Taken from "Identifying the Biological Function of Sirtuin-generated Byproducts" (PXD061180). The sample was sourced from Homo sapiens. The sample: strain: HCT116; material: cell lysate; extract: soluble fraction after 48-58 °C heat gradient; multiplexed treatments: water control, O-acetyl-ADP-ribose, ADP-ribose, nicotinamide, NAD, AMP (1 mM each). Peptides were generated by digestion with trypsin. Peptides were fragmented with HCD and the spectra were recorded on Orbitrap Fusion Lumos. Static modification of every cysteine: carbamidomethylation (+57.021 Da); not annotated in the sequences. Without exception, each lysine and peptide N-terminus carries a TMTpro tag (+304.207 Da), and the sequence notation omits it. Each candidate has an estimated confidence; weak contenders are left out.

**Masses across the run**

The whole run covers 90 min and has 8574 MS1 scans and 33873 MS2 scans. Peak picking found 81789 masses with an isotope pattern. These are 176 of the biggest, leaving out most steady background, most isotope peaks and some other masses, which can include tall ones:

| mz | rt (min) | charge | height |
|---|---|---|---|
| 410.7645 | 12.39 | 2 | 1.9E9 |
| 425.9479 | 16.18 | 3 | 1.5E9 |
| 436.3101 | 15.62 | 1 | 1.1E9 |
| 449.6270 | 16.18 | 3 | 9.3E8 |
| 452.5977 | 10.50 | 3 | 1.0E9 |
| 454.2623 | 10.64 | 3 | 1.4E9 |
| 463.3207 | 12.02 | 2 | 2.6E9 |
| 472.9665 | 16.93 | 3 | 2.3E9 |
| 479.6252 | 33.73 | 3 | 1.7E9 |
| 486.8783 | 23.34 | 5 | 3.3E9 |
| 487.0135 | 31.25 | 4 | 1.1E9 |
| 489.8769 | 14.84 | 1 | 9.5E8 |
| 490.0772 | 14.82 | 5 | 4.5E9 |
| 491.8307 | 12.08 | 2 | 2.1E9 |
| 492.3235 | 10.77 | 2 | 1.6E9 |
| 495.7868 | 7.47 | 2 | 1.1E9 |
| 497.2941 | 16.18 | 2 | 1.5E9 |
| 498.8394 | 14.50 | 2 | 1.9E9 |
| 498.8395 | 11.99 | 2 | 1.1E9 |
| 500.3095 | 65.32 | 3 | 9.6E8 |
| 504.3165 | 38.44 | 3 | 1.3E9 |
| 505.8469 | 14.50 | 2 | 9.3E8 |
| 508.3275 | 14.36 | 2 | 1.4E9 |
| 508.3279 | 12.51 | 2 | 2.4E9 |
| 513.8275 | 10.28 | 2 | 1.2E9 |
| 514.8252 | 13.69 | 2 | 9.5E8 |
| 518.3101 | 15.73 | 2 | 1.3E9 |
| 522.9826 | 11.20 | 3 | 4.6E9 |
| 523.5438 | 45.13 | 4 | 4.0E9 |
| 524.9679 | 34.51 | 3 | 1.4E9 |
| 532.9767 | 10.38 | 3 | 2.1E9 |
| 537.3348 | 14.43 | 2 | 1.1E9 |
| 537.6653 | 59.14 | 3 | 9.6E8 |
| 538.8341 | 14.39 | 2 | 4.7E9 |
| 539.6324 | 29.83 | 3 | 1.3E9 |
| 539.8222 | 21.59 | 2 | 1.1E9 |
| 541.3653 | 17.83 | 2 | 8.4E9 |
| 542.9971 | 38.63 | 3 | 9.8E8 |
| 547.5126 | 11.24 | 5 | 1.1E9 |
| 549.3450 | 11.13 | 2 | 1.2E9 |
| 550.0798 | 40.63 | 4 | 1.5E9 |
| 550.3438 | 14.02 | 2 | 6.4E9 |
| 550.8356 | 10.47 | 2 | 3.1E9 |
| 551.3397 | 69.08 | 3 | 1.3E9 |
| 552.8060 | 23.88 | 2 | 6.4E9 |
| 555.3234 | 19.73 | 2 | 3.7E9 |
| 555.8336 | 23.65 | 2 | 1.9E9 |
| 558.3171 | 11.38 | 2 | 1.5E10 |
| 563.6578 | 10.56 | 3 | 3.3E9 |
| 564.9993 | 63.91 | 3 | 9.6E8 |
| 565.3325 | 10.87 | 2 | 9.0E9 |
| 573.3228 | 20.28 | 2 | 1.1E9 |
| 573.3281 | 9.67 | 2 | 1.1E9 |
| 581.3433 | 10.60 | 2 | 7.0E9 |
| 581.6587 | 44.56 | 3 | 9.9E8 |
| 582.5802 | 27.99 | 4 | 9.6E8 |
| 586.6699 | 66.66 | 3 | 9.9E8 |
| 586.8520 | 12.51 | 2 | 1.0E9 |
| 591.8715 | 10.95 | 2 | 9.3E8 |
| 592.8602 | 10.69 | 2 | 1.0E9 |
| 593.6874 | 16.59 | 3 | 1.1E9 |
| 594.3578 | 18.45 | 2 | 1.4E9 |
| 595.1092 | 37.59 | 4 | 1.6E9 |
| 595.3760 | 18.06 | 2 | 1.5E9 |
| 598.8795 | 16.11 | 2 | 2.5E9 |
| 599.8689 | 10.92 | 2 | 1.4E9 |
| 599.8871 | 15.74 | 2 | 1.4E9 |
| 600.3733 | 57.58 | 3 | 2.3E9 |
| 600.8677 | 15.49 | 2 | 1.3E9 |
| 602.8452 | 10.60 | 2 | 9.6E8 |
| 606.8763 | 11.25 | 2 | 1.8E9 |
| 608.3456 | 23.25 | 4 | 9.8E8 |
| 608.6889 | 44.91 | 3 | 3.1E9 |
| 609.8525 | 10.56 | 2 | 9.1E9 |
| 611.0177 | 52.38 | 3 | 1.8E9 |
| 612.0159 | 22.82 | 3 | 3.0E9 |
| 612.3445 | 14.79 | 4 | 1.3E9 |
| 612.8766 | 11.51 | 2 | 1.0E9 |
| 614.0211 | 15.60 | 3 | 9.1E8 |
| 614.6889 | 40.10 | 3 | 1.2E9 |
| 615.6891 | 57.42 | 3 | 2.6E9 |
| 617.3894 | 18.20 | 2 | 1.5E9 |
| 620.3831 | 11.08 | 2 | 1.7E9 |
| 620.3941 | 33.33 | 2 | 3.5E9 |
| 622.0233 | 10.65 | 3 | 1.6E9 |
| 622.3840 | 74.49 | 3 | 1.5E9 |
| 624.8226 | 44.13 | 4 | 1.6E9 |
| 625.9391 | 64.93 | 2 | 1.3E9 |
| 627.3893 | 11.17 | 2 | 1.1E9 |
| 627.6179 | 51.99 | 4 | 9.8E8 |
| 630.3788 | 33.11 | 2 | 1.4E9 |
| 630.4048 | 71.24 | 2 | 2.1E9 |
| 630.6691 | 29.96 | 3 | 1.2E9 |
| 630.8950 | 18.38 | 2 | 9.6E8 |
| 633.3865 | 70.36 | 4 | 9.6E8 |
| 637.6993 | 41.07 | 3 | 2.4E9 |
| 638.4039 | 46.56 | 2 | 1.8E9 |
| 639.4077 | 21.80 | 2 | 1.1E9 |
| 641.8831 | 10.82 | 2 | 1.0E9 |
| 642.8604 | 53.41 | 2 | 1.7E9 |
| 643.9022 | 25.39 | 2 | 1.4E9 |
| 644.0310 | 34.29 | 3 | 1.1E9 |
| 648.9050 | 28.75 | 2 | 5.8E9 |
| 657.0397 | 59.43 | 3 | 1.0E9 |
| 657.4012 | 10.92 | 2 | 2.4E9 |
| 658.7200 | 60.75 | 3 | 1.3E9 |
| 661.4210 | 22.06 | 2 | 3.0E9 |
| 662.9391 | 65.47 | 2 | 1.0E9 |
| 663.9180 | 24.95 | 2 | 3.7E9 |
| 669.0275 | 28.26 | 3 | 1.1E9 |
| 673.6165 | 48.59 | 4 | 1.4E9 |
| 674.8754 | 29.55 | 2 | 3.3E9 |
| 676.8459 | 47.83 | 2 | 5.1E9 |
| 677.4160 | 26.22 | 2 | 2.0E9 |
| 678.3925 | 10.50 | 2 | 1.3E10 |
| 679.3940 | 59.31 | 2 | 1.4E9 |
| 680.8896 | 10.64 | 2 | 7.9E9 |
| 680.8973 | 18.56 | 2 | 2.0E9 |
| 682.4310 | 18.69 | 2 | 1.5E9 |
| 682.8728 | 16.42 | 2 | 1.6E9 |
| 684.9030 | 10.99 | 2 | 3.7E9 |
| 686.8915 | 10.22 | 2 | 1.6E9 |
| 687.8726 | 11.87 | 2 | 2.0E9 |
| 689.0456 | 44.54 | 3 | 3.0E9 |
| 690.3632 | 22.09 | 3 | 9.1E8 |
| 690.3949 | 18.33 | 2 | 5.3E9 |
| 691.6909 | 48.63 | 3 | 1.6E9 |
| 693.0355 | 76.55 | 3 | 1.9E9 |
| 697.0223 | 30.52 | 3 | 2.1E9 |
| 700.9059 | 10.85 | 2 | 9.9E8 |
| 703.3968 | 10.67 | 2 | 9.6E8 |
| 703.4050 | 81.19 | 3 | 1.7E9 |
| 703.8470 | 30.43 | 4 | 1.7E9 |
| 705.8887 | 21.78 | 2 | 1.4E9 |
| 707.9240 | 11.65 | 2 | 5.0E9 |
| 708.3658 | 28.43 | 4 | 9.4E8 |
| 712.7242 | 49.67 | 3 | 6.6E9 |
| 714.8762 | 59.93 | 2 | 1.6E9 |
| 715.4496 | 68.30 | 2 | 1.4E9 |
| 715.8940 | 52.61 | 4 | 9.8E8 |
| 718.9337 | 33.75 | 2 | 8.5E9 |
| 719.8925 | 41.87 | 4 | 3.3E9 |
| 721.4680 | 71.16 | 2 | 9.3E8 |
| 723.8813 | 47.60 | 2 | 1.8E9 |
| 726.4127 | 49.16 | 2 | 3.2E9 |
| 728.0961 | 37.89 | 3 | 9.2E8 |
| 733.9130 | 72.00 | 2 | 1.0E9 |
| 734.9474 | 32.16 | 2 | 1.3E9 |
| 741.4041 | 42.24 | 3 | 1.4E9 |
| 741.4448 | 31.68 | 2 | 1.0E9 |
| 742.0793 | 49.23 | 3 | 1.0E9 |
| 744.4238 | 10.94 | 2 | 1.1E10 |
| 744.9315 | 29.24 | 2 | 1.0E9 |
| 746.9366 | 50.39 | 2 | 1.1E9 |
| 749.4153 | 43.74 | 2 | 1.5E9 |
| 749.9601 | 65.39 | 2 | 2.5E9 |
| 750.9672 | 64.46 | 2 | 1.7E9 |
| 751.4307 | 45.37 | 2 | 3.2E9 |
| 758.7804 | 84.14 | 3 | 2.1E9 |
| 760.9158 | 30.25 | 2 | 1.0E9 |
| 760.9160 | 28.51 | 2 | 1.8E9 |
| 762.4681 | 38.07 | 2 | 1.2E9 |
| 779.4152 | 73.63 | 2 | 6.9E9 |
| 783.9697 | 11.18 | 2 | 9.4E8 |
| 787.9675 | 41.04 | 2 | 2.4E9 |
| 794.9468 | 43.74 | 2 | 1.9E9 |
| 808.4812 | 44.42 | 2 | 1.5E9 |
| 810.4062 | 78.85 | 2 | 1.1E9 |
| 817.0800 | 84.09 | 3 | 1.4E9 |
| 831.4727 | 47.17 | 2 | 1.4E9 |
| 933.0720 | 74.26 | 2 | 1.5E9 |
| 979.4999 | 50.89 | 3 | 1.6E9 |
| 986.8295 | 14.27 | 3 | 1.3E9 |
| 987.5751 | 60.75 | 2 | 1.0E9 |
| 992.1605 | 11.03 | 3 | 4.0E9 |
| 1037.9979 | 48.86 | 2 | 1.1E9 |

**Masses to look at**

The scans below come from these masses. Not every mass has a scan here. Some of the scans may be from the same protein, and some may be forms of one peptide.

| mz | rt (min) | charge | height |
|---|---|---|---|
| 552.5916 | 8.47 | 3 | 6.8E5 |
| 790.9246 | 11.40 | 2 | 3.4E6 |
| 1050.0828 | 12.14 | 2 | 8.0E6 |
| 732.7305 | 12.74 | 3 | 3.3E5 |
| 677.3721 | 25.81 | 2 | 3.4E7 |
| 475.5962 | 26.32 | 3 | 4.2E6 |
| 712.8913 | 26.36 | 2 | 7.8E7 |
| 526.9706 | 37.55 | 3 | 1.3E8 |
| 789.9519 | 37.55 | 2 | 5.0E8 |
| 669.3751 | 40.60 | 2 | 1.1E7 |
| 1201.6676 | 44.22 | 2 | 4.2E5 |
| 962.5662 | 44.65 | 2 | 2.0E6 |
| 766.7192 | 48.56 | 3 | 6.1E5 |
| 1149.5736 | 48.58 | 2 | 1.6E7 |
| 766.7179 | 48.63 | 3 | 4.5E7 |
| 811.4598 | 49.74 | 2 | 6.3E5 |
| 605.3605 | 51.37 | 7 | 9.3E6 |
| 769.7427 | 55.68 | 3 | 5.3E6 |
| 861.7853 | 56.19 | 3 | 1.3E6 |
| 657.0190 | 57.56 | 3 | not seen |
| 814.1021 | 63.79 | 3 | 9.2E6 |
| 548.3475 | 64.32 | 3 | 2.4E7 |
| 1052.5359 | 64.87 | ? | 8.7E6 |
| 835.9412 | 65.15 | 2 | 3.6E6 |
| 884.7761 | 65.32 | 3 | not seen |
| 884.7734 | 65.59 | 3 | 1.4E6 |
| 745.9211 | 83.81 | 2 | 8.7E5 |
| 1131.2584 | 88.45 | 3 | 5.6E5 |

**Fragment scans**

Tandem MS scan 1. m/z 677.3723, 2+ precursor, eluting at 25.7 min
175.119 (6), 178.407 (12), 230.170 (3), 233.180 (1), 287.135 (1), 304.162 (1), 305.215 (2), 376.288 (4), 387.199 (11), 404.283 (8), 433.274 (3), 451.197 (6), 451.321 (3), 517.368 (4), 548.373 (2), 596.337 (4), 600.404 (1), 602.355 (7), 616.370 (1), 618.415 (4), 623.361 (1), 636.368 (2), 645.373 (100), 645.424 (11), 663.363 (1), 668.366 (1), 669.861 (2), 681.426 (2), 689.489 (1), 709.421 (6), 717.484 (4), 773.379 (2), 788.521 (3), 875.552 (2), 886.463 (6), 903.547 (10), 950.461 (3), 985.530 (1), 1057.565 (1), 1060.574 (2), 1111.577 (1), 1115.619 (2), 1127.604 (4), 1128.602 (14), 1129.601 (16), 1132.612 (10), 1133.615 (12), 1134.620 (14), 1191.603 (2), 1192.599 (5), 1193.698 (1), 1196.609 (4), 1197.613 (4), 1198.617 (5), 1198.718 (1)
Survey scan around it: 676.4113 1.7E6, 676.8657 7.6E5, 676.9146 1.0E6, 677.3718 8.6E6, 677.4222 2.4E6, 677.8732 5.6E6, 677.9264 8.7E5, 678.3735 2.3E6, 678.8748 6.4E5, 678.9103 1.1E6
Peaks accounted for:
175.12  y1 +R
304.16  y2 +E
451.20  y3 +M(+15.99)
950.46  y8
404.28  b1 +V
517.37  b2 +L
618.42  b3 +T
717.48  b4 +V
788.52  b5 +A
903.55  b6 +D
287.14  y2-NH3
387.20  y3-CH4SO
773.38  y7-CH4SO
886.46  y8-CH4SO
600.40  b3-H2O
376.29  a1
689.49  a4
875.55  a6
645.37  p-CH4SO++
668.37  p-H2O++
305.22  tag ion
Best match: VLTVADM(+15.99)ER
Confidence: 99%
Alternative assignments: none
From: T-complex protein 1 subunit epsilon (CCT5, P48643)

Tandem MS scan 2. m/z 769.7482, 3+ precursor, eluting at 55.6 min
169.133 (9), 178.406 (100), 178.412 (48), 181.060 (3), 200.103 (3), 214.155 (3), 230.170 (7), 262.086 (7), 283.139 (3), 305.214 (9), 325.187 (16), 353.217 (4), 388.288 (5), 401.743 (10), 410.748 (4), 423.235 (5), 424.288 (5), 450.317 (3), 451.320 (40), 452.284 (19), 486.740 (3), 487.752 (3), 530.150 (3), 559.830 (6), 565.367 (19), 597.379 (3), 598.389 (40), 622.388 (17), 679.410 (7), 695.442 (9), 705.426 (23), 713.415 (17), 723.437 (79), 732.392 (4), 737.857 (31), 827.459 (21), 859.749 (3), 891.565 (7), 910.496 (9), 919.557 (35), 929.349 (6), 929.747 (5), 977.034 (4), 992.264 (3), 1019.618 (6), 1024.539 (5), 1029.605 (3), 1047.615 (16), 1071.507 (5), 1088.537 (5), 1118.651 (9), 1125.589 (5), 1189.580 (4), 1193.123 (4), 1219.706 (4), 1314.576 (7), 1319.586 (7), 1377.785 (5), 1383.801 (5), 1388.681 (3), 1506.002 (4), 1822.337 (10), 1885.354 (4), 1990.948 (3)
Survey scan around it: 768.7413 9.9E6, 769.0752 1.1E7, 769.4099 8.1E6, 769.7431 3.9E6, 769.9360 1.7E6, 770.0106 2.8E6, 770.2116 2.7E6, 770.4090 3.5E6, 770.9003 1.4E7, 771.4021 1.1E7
Peaks accounted for:
451.32  y1 +K
598.39  y2 +F
713.42  y3 +D
827.46  y4 +N
487.75  y5++ +M(+15.99)
1088.54  y6 +N
1189.58  y7 +T
1388.68  y9 +QA
452.28  b1 +F
565.37  b2 +I
622.39  b3 +G
723.44  b4 +T
919.56  b6 +PV
1047.62  b7 +Q
1118.65  b8 +A
1219.71  b9 +T
910.50  y5-CH4SO
1024.54  y6-CH4SO
1071.51  y6-NH3
1125.59  y7-CH4SO
705.43  b4-H2O
1029.61  b7-H2O
424.29  a1
695.44  a4
891.57  a6
1019.62  a7
200.10  QA internal
262.09  NM(+15.99) internal
325.19  PVQ internal
305.21  tag ion
Best match: FIGTPVQATNM(+15.99)NDFK
Confidence: 99%
Alternative assignments: none
From: Thioredoxin-like protein 1 (TXNL1, O43396)

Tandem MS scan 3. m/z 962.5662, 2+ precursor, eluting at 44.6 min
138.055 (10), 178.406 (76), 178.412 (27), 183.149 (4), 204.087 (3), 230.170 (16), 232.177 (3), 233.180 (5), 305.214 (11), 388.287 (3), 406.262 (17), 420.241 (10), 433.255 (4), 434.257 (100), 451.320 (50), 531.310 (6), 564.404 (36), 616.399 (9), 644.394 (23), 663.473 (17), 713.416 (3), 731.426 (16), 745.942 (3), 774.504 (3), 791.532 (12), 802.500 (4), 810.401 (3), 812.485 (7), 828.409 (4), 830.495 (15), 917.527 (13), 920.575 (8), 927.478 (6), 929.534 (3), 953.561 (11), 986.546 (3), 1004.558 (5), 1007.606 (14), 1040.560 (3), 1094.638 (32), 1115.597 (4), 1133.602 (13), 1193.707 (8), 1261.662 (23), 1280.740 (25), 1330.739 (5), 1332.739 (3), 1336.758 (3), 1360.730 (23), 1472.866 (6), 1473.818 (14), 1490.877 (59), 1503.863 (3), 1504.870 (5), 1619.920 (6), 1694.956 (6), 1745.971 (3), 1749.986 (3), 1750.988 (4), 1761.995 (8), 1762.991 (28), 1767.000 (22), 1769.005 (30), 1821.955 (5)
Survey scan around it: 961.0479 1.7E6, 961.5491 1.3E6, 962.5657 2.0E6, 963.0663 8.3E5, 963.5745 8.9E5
Peaks accounted for:
451.32  y1 +K
564.40  y2 +L
663.47  y3 +V
791.53  y4 +Q
920.58  y5 +E
1007.61  y6 +S
1094.64  y7 +S
1193.71  y8 +V
1280.74  y9 +S
1490.88  y11 +PI
745.94  y11++
434.26  b1 +E
531.31  b2 +P
644.39  b3 +I
731.43  b4 +S
830.50  b5 +V
917.53  b6 +S
1004.56  b7 +S
1133.60  b8 +E
1261.66  b9 +Q
1360.73  b10 +V
1473.82  b11 +L
774.50  y4-NH3
1472.87  y11-H2O
713.42  b4-H2O
812.49  b5-H2O
986.55  b7-H2O
1115.60  b8-H2O
406.26  a1
616.40  a3
802.50  a5
1332.74  a10
953.56  p-H2O++
305.21  tag ion
Best match: EPISVSSEQVLK
Confidence: 99%
Alternative assignments: none
From: Carbonic anhydrase 2 (CA2, P00918)

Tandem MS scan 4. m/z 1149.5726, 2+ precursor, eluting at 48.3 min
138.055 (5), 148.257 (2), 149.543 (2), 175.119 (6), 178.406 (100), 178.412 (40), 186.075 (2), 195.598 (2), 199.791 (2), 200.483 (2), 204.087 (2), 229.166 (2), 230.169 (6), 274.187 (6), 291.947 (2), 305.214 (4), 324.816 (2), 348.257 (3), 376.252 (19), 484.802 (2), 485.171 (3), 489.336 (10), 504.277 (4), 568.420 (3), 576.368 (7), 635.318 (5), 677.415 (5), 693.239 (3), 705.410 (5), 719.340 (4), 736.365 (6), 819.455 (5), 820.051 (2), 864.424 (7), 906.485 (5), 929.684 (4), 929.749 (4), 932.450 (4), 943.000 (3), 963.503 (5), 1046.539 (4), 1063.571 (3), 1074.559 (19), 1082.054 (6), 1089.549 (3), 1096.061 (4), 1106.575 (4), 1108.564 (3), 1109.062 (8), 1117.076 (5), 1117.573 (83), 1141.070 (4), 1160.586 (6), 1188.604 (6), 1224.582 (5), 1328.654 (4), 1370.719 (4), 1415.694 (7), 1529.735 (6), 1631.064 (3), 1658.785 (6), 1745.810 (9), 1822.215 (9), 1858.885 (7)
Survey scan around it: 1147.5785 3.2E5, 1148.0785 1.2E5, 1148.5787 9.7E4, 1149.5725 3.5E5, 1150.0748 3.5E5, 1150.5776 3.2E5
Peaks accounted for:
175.12  y1 +R
274.19  y2 +V
504.28  y4 +TE
635.32  y5 +M
736.37  y6 +T
864.42  y7 +Q
1074.56  y9 +PI
1188.60  y10 +N
376.25  b1 +A
489.34  b2 +L
576.37  b3 +S
705.41  b4 +E
819.46  b5 +N
906.49  b6 +S
963.50  b7 +G
1224.58  b9 +M(+15.99)N
719.34  y6-NH3
1328.65  y12-CH4SO
1415.69  y13-CH4SO
1529.74  y14-CH4SO
1658.79  y15-CH4SO
1745.81  y16-CH4SO
1858.89  y17-CH4SO
1046.54  b8-CH4SO
1160.59  b9-CH4SO
1370.72  b11-CH4SO
348.26  a1
677.42  a4
1117.57  p-CH4SO++
305.21  tag ion
Best match: ALSENSGM(+15.99)NPIQTMTEVR
Confidence: 99%
Alternative assignments: none
From: T-complex protein 1 subunit epsilon (CCT5, P48643)

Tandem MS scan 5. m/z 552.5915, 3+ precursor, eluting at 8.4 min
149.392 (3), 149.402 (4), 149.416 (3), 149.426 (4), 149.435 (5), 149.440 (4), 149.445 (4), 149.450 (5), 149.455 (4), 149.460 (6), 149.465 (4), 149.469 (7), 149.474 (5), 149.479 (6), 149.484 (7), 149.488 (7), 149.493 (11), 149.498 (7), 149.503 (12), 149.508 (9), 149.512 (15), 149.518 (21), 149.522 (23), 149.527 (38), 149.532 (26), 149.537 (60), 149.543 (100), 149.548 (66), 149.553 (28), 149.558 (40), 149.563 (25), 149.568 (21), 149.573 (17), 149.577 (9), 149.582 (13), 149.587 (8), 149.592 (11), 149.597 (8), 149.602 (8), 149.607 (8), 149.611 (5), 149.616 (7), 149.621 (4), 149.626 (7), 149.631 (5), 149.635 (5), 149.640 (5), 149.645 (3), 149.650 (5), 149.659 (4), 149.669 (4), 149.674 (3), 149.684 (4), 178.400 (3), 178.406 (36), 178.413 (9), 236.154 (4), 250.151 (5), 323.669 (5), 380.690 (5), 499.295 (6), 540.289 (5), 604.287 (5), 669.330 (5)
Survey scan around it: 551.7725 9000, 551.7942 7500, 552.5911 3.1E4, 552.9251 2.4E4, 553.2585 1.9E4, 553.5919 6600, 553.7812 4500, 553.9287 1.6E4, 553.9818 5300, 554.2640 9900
Peaks accounted for:
604.29  y6
499.30  b2 +GH
250.15  b2++
323.67  b3++ +M(+15.99)
380.69  b4++ +N
540.29  y6-CH4SO
669.33  y7-CH4SO
Best match: GHM(+15.99)NYEGPGM(+15.99)AR
Confidence: 90%
Alternative assignments: none
From: Serine/threonine-protein kinase WNK1 (WNK1, Q9H4A3)

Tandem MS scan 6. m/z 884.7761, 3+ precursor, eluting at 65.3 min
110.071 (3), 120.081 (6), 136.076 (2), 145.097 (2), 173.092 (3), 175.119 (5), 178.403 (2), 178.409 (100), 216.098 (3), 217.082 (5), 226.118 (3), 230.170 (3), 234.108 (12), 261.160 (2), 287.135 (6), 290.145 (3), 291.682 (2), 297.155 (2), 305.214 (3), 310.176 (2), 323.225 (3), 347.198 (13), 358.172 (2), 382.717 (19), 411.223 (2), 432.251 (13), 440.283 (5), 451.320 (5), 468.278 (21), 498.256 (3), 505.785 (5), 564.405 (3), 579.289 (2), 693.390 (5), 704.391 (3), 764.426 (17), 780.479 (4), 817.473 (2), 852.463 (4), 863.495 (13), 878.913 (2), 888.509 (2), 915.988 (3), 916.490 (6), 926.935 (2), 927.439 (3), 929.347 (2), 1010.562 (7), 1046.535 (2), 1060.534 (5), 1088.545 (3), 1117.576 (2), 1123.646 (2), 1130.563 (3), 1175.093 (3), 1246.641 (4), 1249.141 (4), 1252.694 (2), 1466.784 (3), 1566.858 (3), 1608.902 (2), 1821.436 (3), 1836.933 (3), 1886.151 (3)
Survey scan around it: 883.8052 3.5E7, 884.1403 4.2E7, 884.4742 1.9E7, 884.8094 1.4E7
Peaks accounted for:
234.11  y2 +TN
468.28  b1 +Y
693.39  b3 +PQ
764.43  b4 +A
863.50  b5 +V
1010.56  b6 +F
1123.65  b7 +L
1252.69  b8 +E
1466.78  b10 +VD
915.99  b13++ +VHQ
1088.55  b16++ +CQG
216.10  y2-H2O
217.08  y2-NH3
287.14  y3-H2O
358.17  y4-H2O
1130.56  b17-NH3++
440.28  a1
297.16  PQA internal
110.07  Imm-H
120.08  Imm-F
136.08  Imm-Y
305.21  tag ion
916.49  b13++ 13C
Best match: YPQAVFLEVDVHQCQGTAATN
Confidence: 99%
Alternative assignments: none
From: Thioredoxin-like protein 1 (TXNL1, O43396)

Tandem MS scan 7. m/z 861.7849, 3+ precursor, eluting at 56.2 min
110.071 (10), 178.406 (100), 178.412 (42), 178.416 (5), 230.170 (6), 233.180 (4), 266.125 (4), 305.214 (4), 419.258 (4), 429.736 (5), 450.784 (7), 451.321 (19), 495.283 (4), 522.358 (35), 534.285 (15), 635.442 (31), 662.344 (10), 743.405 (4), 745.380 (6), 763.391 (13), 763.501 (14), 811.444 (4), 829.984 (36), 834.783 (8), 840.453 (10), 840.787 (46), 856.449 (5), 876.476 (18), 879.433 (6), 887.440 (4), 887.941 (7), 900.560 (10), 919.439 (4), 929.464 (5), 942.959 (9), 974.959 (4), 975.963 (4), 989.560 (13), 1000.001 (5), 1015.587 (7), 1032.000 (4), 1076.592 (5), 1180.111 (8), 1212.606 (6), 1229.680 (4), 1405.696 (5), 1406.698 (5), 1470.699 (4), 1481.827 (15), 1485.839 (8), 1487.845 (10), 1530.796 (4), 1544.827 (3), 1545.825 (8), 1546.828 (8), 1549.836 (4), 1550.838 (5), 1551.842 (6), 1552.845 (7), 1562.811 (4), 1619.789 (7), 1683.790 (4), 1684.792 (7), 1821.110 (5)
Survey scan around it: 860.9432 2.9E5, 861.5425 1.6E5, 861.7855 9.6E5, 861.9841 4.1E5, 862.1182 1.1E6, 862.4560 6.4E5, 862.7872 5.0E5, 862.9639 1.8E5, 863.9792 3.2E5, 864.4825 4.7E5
Peaks accounted for:
451.32  y1 +K
522.36  y2 +A
635.44  y3 +I
763.50  y4 +Q
900.56  y5 +H
450.78  y5++
1015.59  y6 +D
1229.68  y8 +DV
419.26  b1 +N
534.29  b2 +D
662.34  b4 +GA
763.39  b5 +T
876.48  b6 +I
989.56  b7 +L
1076.59  b8 +S
1683.79  b13
974.96  b15++ +HQ
1530.80  y11-CH4SO
745.38  b5-H2O
1405.70  b11-CH4SO
1619.79  b13-CH4SO
840.45  p-CH4SO+++
110.07  Imm-H
305.21  tag ion
1406.70  b11-CH4SO 13C
1684.79  b13 13C
Best match: NDGATILSMM(+15.99)DVDHQIAK
Confidence: 65%
Alternative assignments: NDGATILSM(+15.99)MDVDHQIAK 35%
The site of the modification is ambiguous.
From: T-complex protein 1 subunit epsilon (CCT5, P48643)

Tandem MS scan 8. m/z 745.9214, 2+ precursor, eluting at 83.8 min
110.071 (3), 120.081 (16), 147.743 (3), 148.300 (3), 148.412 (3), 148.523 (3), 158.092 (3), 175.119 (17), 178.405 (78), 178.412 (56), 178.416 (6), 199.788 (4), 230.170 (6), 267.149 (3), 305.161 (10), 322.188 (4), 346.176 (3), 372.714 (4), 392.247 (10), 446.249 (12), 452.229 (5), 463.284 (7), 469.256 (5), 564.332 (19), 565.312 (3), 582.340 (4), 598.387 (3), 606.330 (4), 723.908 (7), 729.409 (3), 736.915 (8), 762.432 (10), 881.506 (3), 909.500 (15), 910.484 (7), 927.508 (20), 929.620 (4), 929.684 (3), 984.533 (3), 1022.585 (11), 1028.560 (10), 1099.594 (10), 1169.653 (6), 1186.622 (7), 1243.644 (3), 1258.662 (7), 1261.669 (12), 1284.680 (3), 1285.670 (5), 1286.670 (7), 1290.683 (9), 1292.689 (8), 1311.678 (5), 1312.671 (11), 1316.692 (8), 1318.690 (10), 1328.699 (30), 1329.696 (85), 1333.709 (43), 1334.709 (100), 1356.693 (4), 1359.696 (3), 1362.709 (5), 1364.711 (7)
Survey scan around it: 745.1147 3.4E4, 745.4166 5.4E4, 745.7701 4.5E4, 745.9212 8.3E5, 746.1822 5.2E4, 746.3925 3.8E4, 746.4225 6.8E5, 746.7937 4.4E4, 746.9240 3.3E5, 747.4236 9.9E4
Peaks accounted for:
175.12  y1 +R
322.19  y2 +F
469.26  y3 +F
582.34  y4 +L
729.41  y5 +F
927.51  y7 +PT
1028.56  y8 +T
1099.59  y9 +A
392.25  b1 +S
463.28  b2 +A
564.33  b3 +T
762.43  b5 +PT
909.50  b6 +F
1022.59  b7 +L
1169.65  b8 +F
158.09  y1-NH3
305.16  y2-NH3
452.23  y3-NH3
565.31  y4-NH3
910.48  y7-NH3
881.51  a6
736.92  p-H2O++
346.18  PTF internal
606.33  PTFLF internal
120.08  Imm-F
Best match: SATPTFLFFR
Confidence: 99%
Alternative assignments: none
From: Thioredoxin-like protein 1 (TXNL1, O43396)

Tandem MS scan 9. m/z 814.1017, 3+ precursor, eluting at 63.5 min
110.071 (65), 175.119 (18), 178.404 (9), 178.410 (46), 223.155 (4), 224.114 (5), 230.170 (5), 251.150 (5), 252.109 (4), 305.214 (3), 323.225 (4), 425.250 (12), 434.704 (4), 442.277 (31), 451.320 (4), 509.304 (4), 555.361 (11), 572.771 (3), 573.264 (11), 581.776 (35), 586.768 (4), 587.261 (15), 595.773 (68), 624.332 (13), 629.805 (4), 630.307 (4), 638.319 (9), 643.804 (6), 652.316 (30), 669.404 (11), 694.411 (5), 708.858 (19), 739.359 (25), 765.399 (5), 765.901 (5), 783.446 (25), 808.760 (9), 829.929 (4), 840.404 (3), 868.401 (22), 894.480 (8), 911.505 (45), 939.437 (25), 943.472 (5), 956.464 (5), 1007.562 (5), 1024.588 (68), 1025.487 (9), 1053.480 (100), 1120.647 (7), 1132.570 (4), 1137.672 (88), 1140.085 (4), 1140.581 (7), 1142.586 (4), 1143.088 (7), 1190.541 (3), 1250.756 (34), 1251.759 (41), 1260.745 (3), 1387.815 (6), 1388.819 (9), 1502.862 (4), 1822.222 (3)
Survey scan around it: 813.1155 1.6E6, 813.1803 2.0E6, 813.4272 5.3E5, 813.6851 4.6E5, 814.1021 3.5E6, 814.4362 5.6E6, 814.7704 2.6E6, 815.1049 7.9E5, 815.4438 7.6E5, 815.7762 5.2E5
Peaks accounted for:
175.12  y1 +R
442.28  y4 +PAV
555.36  y5 +L
669.40  y6 +N
783.45  y7 +N
911.51  y8 +Q
1024.59  y9 +L
1137.67  y10 +L
1250.76  y11 +L
1387.82  y12 +H
694.41  y12++
509.30  b2 +GF
624.33  b3 +D
739.36  b4 +D
868.40  b5 +E
939.44  b6 +A
1053.48  b7 +N
1190.54  b8 +H
595.77  b8++
652.32  b9++ +L
708.86  b10++ +L
765.40  b11++ +L
943.47  b14++ +QNN
425.25  y4-NH3
894.48  y8-NH3
1007.56  y9-NH3
1120.65  y10-NH3
586.77  b8-H2O++
587.26  b8-NH3++
643.80  b9-NH3++
840.40  a5
1025.49  a7
223.16  HL-CO internal
224.11  NH-CO internal
251.15  HL internal
252.11  NH internal
110.07  Imm-H
305.21  tag ion
765.90  b11++ 13C
1251.76  y11 13C
1388.82  y12 13C
Best match: GFDDEANHLLLQNNLPAVR
Confidence: 99%
Alternative assignments: none
From: T-complex protein 1 subunit epsilon (CCT5, P48643)

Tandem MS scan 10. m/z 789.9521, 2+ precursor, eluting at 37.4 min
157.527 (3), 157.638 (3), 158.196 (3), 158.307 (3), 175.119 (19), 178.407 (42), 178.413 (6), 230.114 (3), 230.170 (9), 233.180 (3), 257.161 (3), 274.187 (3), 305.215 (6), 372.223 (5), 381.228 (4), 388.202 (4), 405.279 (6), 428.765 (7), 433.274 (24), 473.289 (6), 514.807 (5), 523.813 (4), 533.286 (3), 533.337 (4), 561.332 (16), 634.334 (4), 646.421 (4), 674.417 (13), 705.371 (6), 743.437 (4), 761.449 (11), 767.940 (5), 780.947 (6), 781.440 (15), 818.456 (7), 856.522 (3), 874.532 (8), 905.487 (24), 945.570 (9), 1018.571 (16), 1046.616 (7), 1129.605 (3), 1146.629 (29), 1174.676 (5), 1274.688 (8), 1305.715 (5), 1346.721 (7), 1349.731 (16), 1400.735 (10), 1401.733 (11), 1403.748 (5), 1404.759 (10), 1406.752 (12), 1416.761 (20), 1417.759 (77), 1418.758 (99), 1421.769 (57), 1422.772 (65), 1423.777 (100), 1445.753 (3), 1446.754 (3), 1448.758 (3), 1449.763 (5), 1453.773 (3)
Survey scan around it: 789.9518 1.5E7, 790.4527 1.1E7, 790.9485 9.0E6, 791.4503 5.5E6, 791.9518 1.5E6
Peaks accounted for:
175.12  y1 +R
274.19  y2 +V
533.29  y4 +QM
634.33  y5 +T
705.37  y6 +A
818.46  y7 +L
905.49  y8 +S
1018.57  y9 +I
1146.63  y10 +Q
433.27  b1 +Q
561.33  b2 +Q
674.42  b3 +I
761.45  b4 +S
874.53  b5 +L
945.57  b6 +A
1046.62  b7 +T
1174.68  b8 +Q
1305.72  b9 +M
257.16  y2-NH3
388.20  y3-NH3
1129.61  y10-NH3
743.44  b4-H2O
856.52  b5-H2O
405.28  a1
533.34  a2
646.42  a3
780.95  p-H2O++
781.44  p-NH3++
305.22  tag ion
Best match: QQISLATQMVR
Confidence: 99%
Alternative assignments: none
From: T-complex protein 1 subunit epsilon (CCT5, P48643)

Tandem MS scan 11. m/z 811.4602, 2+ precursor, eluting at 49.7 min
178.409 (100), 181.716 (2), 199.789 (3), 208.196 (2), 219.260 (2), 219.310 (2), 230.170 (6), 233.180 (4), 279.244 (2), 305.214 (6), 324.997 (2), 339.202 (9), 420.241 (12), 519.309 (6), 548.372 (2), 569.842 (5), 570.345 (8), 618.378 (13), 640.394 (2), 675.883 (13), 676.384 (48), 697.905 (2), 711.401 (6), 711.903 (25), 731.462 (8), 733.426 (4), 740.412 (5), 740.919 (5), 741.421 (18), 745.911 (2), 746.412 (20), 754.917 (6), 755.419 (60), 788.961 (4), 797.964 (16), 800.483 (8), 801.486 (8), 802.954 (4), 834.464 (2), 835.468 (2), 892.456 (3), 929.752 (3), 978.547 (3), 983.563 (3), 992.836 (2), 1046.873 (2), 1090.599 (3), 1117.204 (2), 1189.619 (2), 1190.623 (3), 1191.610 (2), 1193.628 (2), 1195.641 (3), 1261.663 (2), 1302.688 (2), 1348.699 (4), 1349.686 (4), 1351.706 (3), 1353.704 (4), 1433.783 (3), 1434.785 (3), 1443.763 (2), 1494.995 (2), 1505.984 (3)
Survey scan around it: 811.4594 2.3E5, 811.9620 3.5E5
Peaks accounted for: -
Best match: unknown

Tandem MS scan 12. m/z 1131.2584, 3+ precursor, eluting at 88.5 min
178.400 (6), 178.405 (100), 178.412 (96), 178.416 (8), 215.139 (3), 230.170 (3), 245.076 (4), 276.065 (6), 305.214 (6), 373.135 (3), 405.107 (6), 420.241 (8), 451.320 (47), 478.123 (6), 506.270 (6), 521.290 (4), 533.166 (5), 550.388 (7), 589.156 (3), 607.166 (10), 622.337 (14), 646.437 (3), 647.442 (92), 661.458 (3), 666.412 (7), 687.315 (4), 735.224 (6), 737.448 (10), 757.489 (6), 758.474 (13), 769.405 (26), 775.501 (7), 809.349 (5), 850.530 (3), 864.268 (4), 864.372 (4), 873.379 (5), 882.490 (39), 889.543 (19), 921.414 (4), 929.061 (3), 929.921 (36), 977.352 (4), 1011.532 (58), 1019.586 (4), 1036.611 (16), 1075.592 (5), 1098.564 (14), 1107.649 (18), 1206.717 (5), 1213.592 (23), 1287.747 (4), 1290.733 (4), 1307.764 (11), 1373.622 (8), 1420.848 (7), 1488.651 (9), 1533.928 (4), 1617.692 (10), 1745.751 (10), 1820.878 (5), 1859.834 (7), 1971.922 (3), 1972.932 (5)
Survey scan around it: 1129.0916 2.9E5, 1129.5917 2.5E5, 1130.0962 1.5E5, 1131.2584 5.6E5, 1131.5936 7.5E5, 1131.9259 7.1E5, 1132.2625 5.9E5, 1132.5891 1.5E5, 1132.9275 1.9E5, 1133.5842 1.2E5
Peaks accounted for:
451.32  y1 +K
550.39  y2 +V
647.44  y3 +P
775.50  y4 +Q
889.54  y5 +N
1036.61  y6 +F
1107.65  y7 +A
1206.72  y8 +V
1307.76  y9 +T
1420.85  y10 +I
1533.93  y11 +L
420.24  b1 +D
521.29  b2 +T
622.34  b3 +T
769.41  b4 +F
882.49  b5 +L
1011.53  b6 +E
1098.56  b7 +S
1213.59  b8 +D
1373.62  b9 +C
1488.65  b10 +D
1617.69  b11 +E
1745.75  b12 +Q
1971.92  b14 +LL
757.49  y4-H2O
758.47  y4-NH3
1019.59  y6-NH3
1290.73  y9-NH3
215.14  IT internal
245.08  DE internal
276.07  DC internal
373.14  DEQ internal
405.11  CDE internal
478.12  SDCD internal
533.17  CDEQ internal
305.21  tag ion
1972.93  b14 13C
Best match: DTTFLESDCDEQLLITVAFNQPVK
Confidence: 99%
Alternative assignments: none
From: Thioredoxin-like protein 1 (TXNL1, O43396)

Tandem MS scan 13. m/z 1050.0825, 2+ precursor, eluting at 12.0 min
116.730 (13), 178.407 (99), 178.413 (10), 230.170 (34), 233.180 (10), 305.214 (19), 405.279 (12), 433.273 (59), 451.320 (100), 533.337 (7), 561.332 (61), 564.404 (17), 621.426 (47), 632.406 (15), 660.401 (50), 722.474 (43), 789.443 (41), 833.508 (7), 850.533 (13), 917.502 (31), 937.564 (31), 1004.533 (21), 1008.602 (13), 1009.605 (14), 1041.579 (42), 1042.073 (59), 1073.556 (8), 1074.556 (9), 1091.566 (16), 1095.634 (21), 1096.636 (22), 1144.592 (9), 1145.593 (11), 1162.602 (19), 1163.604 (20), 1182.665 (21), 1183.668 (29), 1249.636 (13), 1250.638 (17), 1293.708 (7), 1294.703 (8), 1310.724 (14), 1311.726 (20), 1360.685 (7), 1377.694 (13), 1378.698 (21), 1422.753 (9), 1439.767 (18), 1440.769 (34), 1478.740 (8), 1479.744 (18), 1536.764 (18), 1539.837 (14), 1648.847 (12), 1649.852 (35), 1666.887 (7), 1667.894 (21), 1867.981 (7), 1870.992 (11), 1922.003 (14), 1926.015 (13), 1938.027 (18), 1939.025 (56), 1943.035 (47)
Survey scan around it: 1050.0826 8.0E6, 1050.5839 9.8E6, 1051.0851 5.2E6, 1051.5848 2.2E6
Peaks accounted for:
451.32  y1 +K
564.40  y2 +I
621.43  y3 +G
722.47  y4 +T
850.53  y5 +Q
937.56  y6 +S
1008.60  y7 +A
1095.63  y8 +S
1182.67  y9 +S
1310.72  y10 +Q
1439.77  y11 +E
1666.89  y13 +QV
433.27  b1 +Q
561.33  b2 +Q
660.40  b3 +V
789.44  b4 +E
917.50  b5 +Q
1004.53  b6 +S
1091.57  b7 +S
1162.60  b8 +A
1249.64  b9 +S
1377.69  b10 +Q
1478.74  b11 +T
1648.85  b13 +GI
833.51  y5-NH3
1293.71  y10-NH3
1422.75  y11-NH3
1073.56  b7-H2O
1144.59  b8-H2O
405.28  a1
533.34  a2
632.41  a3
1041.58  p-NH3++
305.21  tag ion
1009.61  y7 13C
1042.07  p-NH3++ 13C
1074.56  b7-H2O 13C
1096.64  y8 13C
1145.59  b8-H2O 13C
1163.60  b8 13C
1183.67  y9 13C
1250.64  b9 13C
1294.70  y10-NH3 13C
1311.73  y10 13C
1378.70  b10 13C
Best match: QQVEQSSASQTGIK
Confidence: 99%
Alternative assignments: none
From: Serine/threonine-protein kinase WNK1 (WNK1, Q9H4A3)

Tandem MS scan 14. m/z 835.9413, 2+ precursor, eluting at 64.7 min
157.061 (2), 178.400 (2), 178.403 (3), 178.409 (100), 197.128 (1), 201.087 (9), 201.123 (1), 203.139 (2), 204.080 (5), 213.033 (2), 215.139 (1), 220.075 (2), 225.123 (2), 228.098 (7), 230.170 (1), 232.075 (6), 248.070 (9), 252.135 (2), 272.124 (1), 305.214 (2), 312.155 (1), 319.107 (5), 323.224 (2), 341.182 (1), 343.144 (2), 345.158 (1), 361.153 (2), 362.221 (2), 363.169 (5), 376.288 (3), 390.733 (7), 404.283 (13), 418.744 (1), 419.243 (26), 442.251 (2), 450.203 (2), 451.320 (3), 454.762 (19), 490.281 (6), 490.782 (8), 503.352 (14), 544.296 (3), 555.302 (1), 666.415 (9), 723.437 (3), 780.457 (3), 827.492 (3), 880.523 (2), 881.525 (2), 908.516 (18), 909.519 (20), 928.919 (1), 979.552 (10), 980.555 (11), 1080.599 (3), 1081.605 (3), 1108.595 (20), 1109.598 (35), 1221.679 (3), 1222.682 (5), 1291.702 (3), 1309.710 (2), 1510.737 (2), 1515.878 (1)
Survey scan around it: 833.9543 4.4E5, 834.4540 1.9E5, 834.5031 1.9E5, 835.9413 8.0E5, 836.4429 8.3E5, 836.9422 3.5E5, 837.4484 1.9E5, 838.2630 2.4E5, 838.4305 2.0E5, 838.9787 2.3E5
Peaks accounted for:
203.14  y2 +AL
363.17  y3 +C
450.20  y4 +S
404.28  b1 +V
503.35  b2 +V
666.42  b3 +Y
723.44  b4 +G
780.46  b5 +G
908.52  b7 +GA
979.55  b8 +A
1108.60  b9 +E
1221.68  b10 +I
345.16  y3-H2O
376.29  a1
880.52  a7
1080.60  a9
272.12  AAE internal
319.11  SCA internal
343.14  ISC-H2O internal
361.15  ISC internal
305.21  tag ion
881.53  a7 13C
909.52  b7 13C
980.56  b8 13C
1081.61  a9 13C
Best match: VVYGGGAAEISCAL
Confidence: 99%
Alternative assignments: none
From: T-complex protein 1 subunit epsilon (CCT5, P48643)

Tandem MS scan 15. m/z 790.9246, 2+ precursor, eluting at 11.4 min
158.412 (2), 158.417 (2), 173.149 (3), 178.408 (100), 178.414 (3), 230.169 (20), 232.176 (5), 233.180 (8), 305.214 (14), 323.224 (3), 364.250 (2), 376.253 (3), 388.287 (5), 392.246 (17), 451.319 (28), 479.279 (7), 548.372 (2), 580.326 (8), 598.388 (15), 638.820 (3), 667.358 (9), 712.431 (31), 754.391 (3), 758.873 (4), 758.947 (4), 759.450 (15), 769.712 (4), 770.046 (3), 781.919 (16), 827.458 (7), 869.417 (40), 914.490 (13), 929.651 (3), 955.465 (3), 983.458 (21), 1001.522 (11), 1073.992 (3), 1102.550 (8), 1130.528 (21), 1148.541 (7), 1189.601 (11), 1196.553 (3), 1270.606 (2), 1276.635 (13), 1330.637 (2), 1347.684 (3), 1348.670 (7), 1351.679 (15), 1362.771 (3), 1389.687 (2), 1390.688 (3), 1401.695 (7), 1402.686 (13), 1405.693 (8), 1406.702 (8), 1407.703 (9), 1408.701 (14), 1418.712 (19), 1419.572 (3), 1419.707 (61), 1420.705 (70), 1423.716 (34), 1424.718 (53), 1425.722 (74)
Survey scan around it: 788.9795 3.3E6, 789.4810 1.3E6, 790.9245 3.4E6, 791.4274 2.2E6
Peaks accounted for:
451.32  y1 +K
598.39  y2 +F
712.43  y3 +N
827.46  y4 +D
914.49  y5 +S
1001.52  y6 +S
1189.60  y8 +ST
392.25  b1 +S
479.28  b2 +S
580.33  b3 +T
667.36  b4 +S
754.39  b5 +S
869.42  b6 +D
983.46  b7 +N
1130.53  b8 +F
364.25  a1
955.47  a7
781.92  p-H2O++
305.21  tag ion
Best match: SSTSSDNFK
Confidence: 99%
Alternative assignments: none
From: NHS-like protein 1 (NHSL1, Q5SYE7)

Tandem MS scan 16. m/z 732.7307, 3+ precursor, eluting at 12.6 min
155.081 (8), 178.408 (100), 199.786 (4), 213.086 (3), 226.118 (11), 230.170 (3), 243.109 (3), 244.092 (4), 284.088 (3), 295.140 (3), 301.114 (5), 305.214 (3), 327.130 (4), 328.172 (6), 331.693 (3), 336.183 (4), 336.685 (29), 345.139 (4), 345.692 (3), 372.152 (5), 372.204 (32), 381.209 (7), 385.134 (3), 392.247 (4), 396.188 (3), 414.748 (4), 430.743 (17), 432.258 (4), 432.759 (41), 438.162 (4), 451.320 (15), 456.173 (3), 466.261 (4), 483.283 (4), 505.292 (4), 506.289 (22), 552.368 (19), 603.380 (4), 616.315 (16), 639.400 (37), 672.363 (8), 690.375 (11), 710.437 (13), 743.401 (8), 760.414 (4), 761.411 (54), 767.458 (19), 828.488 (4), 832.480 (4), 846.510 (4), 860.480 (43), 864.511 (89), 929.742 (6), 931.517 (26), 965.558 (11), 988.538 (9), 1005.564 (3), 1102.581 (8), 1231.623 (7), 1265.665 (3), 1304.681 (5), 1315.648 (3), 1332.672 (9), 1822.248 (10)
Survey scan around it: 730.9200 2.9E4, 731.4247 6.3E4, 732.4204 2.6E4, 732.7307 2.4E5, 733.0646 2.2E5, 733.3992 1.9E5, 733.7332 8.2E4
Peaks accounted for:
451.32  y1 +K
552.37  y2 +T
639.40  y3 +S
710.44  y4 +A
767.46  y5 +G
864.51  y6 +P
432.76  y6++
965.56  y7 +T
483.28  y7++
1265.67  y10 +GNE
392.25  b1 +S
506.29  b2 +N
690.38  b4 +PS
761.41  b5 +A
860.48  b6 +V
931.52  b7 +A
988.54  b8 +G
1102.58  b9 +N
1231.62  b10 +E
1332.67  b11 +T
672.36  b4-H2O
743.40  b5-H2O
1315.65  b11-NH3
832.48  a6
1304.68  a11
155.08  PG internal
226.12  PGA internal
243.11  AGN internal
244.09  NE internal
301.11  GNE internal
327.13  NET-H2O internal
345.14  NET internal
372.15  AGNE internal
305.21  tag ion
Best match: SNPSAVAGNETPGASTK
Confidence: 99%
Alternative assignments: none
From: Tight junction protein 2 (TJP2, Q9UDY2)

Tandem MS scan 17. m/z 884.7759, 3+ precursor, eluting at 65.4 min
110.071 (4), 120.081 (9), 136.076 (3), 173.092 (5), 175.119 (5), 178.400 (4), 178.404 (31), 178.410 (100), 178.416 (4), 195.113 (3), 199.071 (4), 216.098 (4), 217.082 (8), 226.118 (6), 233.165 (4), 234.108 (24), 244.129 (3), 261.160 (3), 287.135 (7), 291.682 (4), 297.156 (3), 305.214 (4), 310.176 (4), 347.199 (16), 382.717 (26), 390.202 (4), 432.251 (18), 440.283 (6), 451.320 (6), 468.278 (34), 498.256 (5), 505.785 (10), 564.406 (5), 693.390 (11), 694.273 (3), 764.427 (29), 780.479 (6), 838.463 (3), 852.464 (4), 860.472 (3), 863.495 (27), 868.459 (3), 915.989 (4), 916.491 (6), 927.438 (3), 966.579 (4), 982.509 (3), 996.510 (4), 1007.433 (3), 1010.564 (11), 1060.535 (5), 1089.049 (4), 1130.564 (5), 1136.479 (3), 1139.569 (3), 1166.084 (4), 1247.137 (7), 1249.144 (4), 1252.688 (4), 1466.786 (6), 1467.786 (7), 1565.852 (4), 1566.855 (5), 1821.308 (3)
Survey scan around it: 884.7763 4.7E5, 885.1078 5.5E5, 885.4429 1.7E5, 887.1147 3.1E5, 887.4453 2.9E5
The same precursor as scan 6 and at about the same time. Recurring here: that scan's b3, b4, b5, b6, b8, b10, b13++ and y2.
Peaks accounted for:
234.11  y2 +TN
468.28  b1 +Y
693.39  b3 +PQ
764.43  b4 +A
863.50  b5 +V
1010.56  b6 +F
1252.69  b8 +LE
1466.79  b10 +VD
1565.85  b11 +V
915.99  b13++ +HQ
216.10  y2-H2O
217.08  y2-NH3
287.14  y3-H2O
1130.56  b17-NH3++
1166.08  b18-NH3++
440.28  a1
226.12  TAA-H2O internal
244.13  TAA internal
297.16  PQA internal
390.20  FLE internal
110.07  Imm-H
120.08  Imm-F
136.08  Imm-Y
305.21  tag ion
916.49  b13++ 13C
1467.79  b10 13C
1566.86  b11 13C
Best match: YPQAVFLEVDVHQCQGTAATN
Confidence: 99%
Alternative assignments: none
From: Thioredoxin-like protein 1 (TXNL1, O43396)

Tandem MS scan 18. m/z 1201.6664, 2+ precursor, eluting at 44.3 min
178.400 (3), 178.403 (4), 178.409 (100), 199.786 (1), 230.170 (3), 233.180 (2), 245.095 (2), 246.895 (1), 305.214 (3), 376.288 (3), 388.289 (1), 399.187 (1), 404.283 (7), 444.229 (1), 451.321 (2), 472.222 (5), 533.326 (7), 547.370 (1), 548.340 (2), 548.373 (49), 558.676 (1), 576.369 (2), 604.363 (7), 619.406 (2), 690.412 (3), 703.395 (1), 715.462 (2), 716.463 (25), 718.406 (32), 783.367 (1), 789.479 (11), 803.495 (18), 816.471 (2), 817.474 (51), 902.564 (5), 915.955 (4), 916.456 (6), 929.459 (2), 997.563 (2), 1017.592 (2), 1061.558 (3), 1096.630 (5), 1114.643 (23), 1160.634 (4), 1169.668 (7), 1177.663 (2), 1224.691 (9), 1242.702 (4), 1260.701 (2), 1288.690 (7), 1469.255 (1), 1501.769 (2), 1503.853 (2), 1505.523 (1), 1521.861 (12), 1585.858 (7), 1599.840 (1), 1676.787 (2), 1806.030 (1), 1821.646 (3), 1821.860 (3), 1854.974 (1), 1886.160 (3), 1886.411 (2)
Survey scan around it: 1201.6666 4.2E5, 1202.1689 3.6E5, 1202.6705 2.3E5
Peaks accounted for:
451.32  y1 +K
548.37  y2 +P
619.41  y3 +A
716.46  y4 +P
803.50  y5 +S
902.56  y6 +V
1017.59  y7 +D
1114.64  y8 +P
1242.70  y9 +Q
1585.86  y12 +PM(+15.99)V
404.28  b1 +V
533.33  b2 +E
604.36  b3 +A
718.41  b4 +N
817.47  b5 +V
1061.56  b7 +PM(+15.99)
1160.63  b8 +V
1288.69  b9 +Q
1599.84  b12 +PDV
1854.97  b15 +SPA
1096.63  y8-H2O
1224.69  y9-H2O
1521.86  y12-CH4SO
997.56  b7-CH4SO
376.29  a1
576.37  a3
690.41  a4
789.48  a5
1260.70  a9
1169.67  p-CH4SO++
245.10  PM(+15.99) internal
399.19  PDVS internal
472.22  PM(+15.99)VQ internal
305.21  tag ion
Best match: VEANVPM(+15.99)VQPDVSPAPK
Confidence: 99%
Alternative assignments: none
From: NHS-like protein 1 (NHSL1, Q5SYE7)

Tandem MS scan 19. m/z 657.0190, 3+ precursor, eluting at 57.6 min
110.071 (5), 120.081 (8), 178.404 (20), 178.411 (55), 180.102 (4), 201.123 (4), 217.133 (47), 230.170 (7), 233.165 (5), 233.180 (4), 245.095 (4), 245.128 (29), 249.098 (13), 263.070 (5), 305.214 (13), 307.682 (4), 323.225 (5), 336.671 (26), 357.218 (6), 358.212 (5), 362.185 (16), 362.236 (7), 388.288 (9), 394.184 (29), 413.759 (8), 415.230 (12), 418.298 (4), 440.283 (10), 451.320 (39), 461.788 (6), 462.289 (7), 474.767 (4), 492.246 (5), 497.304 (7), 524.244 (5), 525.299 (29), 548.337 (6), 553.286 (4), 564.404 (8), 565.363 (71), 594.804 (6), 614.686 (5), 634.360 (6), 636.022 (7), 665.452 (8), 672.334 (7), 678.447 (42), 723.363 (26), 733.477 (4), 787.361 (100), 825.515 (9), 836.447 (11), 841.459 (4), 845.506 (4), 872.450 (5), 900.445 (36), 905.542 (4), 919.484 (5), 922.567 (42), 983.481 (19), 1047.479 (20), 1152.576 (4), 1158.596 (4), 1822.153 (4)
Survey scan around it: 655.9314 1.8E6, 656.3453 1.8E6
Peaks accounted for:
451.32  y1 +K
565.36  y2 +N
678.45  y3 +I
825.52  y4 +F
922.57  y5 +P
461.79  y5++
362.24  b1 +G
525.30  b2 +Y
672.33  b3 +M(+15.99)
787.36  b4 +D
900.45  b5 +L
1047.48  b6 +M(+15.99)
548.34  y2-NH3
905.54  y5-NH3
723.36  b4-CH4SO
836.45  b5-CH4SO
983.48  b6-CH4SO
497.30  a2
872.45  a5
217.13  PF-CO internal
245.10  M(+15.99)P internal
245.13  PF internal
263.07  M(+15.99)D internal
358.21  PFI internal
120.08  Imm-F
305.21  tag ion
462.29  y5++ 13C
Best match: GYM(+15.99)DLM(+15.99)PFINK
Confidence: 99%
Alternative assignments: none
From: Thioredoxin-like protein 1 (TXNL1, O43396)

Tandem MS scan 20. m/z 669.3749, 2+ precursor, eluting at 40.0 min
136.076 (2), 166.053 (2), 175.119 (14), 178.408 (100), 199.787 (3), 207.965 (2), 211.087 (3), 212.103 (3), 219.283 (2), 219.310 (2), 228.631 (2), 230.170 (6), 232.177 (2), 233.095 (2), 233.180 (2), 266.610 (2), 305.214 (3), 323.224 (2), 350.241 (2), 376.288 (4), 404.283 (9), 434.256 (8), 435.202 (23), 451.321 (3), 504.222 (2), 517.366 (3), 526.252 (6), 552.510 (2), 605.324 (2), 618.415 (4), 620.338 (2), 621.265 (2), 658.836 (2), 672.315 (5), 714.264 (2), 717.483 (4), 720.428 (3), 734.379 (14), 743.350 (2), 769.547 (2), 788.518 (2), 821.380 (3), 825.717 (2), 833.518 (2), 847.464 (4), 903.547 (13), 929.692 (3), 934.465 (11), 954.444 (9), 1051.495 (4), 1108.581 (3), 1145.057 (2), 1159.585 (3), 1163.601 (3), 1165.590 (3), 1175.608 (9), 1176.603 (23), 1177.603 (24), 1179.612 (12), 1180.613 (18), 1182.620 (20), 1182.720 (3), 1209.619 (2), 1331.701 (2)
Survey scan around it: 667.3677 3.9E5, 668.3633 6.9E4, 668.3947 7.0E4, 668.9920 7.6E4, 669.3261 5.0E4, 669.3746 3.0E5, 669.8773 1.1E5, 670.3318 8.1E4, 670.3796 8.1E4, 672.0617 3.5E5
Relative to scan 1, this peptide measures about 15.99 Da lighter. Shared peaks include scan 1's b1, b2, b3, b4, b5, b6 and y1. Shifted by that mass: that scan's y3 to 435.20, y8 to 934.47.
Peaks accounted for:
175.12  y1 +R
435.20  y3 +ME
621.27  y5 +AD
821.38  y7 +TV
934.47  y8 +L
404.28  b1 +V
517.37  b2 +L
618.42  b3 +T
717.48  b4 +V
788.52  b5 +A
903.55  b6 +D
266.61  y4-H2O++
376.29  a1
305.21  tag ion
Best match: VLTVADMER
Confidence: 99%
Alternative assignments: none
From: T-complex protein 1 subunit epsilon (CCT5, P48643)

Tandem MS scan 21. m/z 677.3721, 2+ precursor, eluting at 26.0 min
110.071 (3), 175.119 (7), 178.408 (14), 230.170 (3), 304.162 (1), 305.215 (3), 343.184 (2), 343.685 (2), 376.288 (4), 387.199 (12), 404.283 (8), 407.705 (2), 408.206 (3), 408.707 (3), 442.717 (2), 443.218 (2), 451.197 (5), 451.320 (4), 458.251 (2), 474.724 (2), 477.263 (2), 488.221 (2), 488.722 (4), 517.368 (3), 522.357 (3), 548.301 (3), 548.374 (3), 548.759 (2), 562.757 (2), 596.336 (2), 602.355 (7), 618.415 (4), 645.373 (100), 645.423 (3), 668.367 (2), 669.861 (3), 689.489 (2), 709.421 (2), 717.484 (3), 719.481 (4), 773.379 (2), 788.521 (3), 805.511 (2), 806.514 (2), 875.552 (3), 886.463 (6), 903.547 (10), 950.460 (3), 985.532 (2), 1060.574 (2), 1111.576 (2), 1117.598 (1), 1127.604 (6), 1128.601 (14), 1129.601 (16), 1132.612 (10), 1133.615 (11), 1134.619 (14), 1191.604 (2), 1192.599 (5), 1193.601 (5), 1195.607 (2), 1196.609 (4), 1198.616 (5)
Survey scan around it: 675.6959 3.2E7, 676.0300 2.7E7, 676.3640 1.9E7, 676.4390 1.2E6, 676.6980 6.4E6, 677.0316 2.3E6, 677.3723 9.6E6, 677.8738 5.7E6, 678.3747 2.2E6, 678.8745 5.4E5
Same precursor as scan 1 and at about the same time. Shared peaks include that scan's b3, b4, b5, b6, y1, y2, y3 and y8.
Peaks accounted for:
175.12  y1 +R
304.16  y2 +E
451.20  y3 +M(+15.99)
950.46  y8
404.28  b1 +V
517.37  b2 +L
618.42  b3 +T
717.48  b4 +V
788.52  b5 +A
903.55  b6 +D
387.20  y3-CH4SO
773.38  y7-CH4SO
886.46  y8-CH4SO
376.29  a1
689.49  a4
875.55  a6
645.37  p-CH4SO++
668.37  p-H2O++
305.22  tag ion
Best match: VLTVADM(+15.99)ER
Confidence: 90%
Alternative assignments: none
From: T-complex protein 1 subunit epsilon (CCT5, P48643)

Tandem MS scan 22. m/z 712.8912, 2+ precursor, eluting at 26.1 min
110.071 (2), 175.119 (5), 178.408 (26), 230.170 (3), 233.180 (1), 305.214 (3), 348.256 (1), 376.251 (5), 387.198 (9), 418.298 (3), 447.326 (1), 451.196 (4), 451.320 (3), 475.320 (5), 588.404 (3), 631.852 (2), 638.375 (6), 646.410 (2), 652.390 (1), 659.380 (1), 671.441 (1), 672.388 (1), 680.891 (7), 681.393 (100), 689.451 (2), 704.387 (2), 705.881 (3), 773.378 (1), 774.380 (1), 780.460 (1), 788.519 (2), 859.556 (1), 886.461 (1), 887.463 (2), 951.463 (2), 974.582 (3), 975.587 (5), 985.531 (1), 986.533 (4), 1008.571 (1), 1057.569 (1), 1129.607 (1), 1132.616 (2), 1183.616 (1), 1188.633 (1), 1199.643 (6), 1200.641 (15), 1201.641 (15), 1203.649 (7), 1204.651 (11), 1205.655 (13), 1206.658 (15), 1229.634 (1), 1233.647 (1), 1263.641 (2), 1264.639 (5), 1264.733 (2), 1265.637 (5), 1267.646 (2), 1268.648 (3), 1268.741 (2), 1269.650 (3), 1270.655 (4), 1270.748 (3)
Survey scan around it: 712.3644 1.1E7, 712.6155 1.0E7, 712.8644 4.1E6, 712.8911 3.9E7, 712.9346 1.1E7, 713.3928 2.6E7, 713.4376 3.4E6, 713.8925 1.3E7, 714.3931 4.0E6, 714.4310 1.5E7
Against scan 1, the neutral mass is about 71.04 Da heavier. Recurring here: that scan's y1 and y3. Shifted by that mass: scan 1's b1 to 475.32 (b2 here), b2 to 588.40 (b3 here), b3 to 689.45 (b4 here), b4 to 788.52 (b5 here), b5 to 859.56 (b6 here).
Peaks accounted for:
175.12  y1 +R
451.20  y3 +M(+15.99)E
376.25  b1 +A
475.32  b2 +V
588.40  b3 +L
689.45  b4 +T
788.52  b5 +V
859.56  b6 +A
974.58  b7 +D
387.20  y3-CH4SO
773.38  y7-CH4SO
886.46  y8-CH4SO
985.53  y9-CH4SO
671.44  b4-H2O
348.26  a1
447.33  a2
680.89  p-CH4SO++
305.21  tag ion
Best match: AVLTVADM(+15.99)ER
Confidence: 90%
Alternative assignments: none
From: T-complex protein 1 subunit epsilon (CCT5, P48643)

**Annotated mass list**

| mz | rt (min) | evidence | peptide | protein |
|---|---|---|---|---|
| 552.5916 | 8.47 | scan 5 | GHM(+15.99)NYEGPGM(+15.99)AR | WNK1 |
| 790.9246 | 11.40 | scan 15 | SSTSSDNFK | NHSL1 |
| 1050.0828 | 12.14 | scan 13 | QQVEQSSASQTGIK | WNK1 |
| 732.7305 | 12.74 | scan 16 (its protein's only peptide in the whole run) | SNPSAVAGNETPGASTK | TJP2 (rests on one peptide) |
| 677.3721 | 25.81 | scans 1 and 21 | VLTVADM(+15.99)ER | CCT5 |
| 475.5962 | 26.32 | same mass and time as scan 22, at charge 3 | AVLTVADM(+15.99)ER | CCT5 |
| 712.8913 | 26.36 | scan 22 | AVLTVADM(+15.99)ER | CCT5 |
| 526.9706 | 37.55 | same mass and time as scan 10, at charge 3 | QQISLATQMVR | CCT5 |
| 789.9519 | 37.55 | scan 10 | QQISLATQMVR | CCT5 |
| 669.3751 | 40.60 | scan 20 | VLTVADMER | CCT5 |
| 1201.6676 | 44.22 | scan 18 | VEANVPM(+15.99)VQPDVSPAPK | NHSL1 |
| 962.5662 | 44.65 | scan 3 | EPISVSSEQVLK | CA2 |
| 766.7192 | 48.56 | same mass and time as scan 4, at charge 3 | ALSENSGM(+15.99)NPIQTMTEVR | CCT5 |
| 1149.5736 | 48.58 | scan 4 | ALSENSGM(+15.99)NPIQTMTEVR | CCT5 |
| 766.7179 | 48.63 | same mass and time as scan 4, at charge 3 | ALSENSGM(+15.99)NPIQTMTEVR | CCT5 |
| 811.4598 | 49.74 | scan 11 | unknown | - |
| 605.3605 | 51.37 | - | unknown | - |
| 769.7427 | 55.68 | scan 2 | FIGTPVQATNM(+15.99)NDFK | TXNL1 |
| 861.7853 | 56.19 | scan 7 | NDGATILSMM(+15.99)DVDHQIAK (site uncertain) | CCT5 |
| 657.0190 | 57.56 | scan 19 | GYM(+15.99)DLM(+15.99)PFINK | TXNL1 |
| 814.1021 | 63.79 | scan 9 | GFDDEANHLLLQNNLPAVR | CCT5 |
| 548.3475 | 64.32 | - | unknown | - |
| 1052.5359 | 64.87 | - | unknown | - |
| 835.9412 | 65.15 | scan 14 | VVYGGGAAEISCAL | CCT5 |
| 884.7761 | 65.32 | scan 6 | YPQAVFLEVDVHQCQGTAATN | TXNL1 |
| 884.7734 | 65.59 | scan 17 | YPQAVFLEVDVHQCQGTAATN | TXNL1 |
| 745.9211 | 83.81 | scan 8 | SATPTFLFFR | TXNL1 |
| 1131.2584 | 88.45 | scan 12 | DTTFLESDCDEQLLITVAFNQPVK | TXNL1 |

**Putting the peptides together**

- Scans 1, 4, 7, 9, 10, 14, 20, 21 and 22: 7 peptides of T-complex protein 1 subunit epsilon (CCT5, P48643). These scans cover residues 72-89, 192-201, 305-323, 418-431, 461-478 and 515-525 of its 541 residues.
- Scans 2, 6, 8, 12, 17 and 19: 5 peptides of Thioredoxin-like protein 1 (TXNL1, O43396). These scans cover residues 51-71, 74-83, 122-132, 153-176 and 265-279 of its 289 residues.
- Scans 5 and 13: 2 peptides of Serine/threonine-protein kinase WNK1 (WNK1, Q9H4A3). These scans cover residues 591-604 and 2272-2283 of its 2382 residues.
- Scans 15 and 18: 2 peptides of NHS-like protein 1 (NHSL1, Q5SYE7). These scans cover residues 1280-1296 and 1416-1424 of its 1610 residues.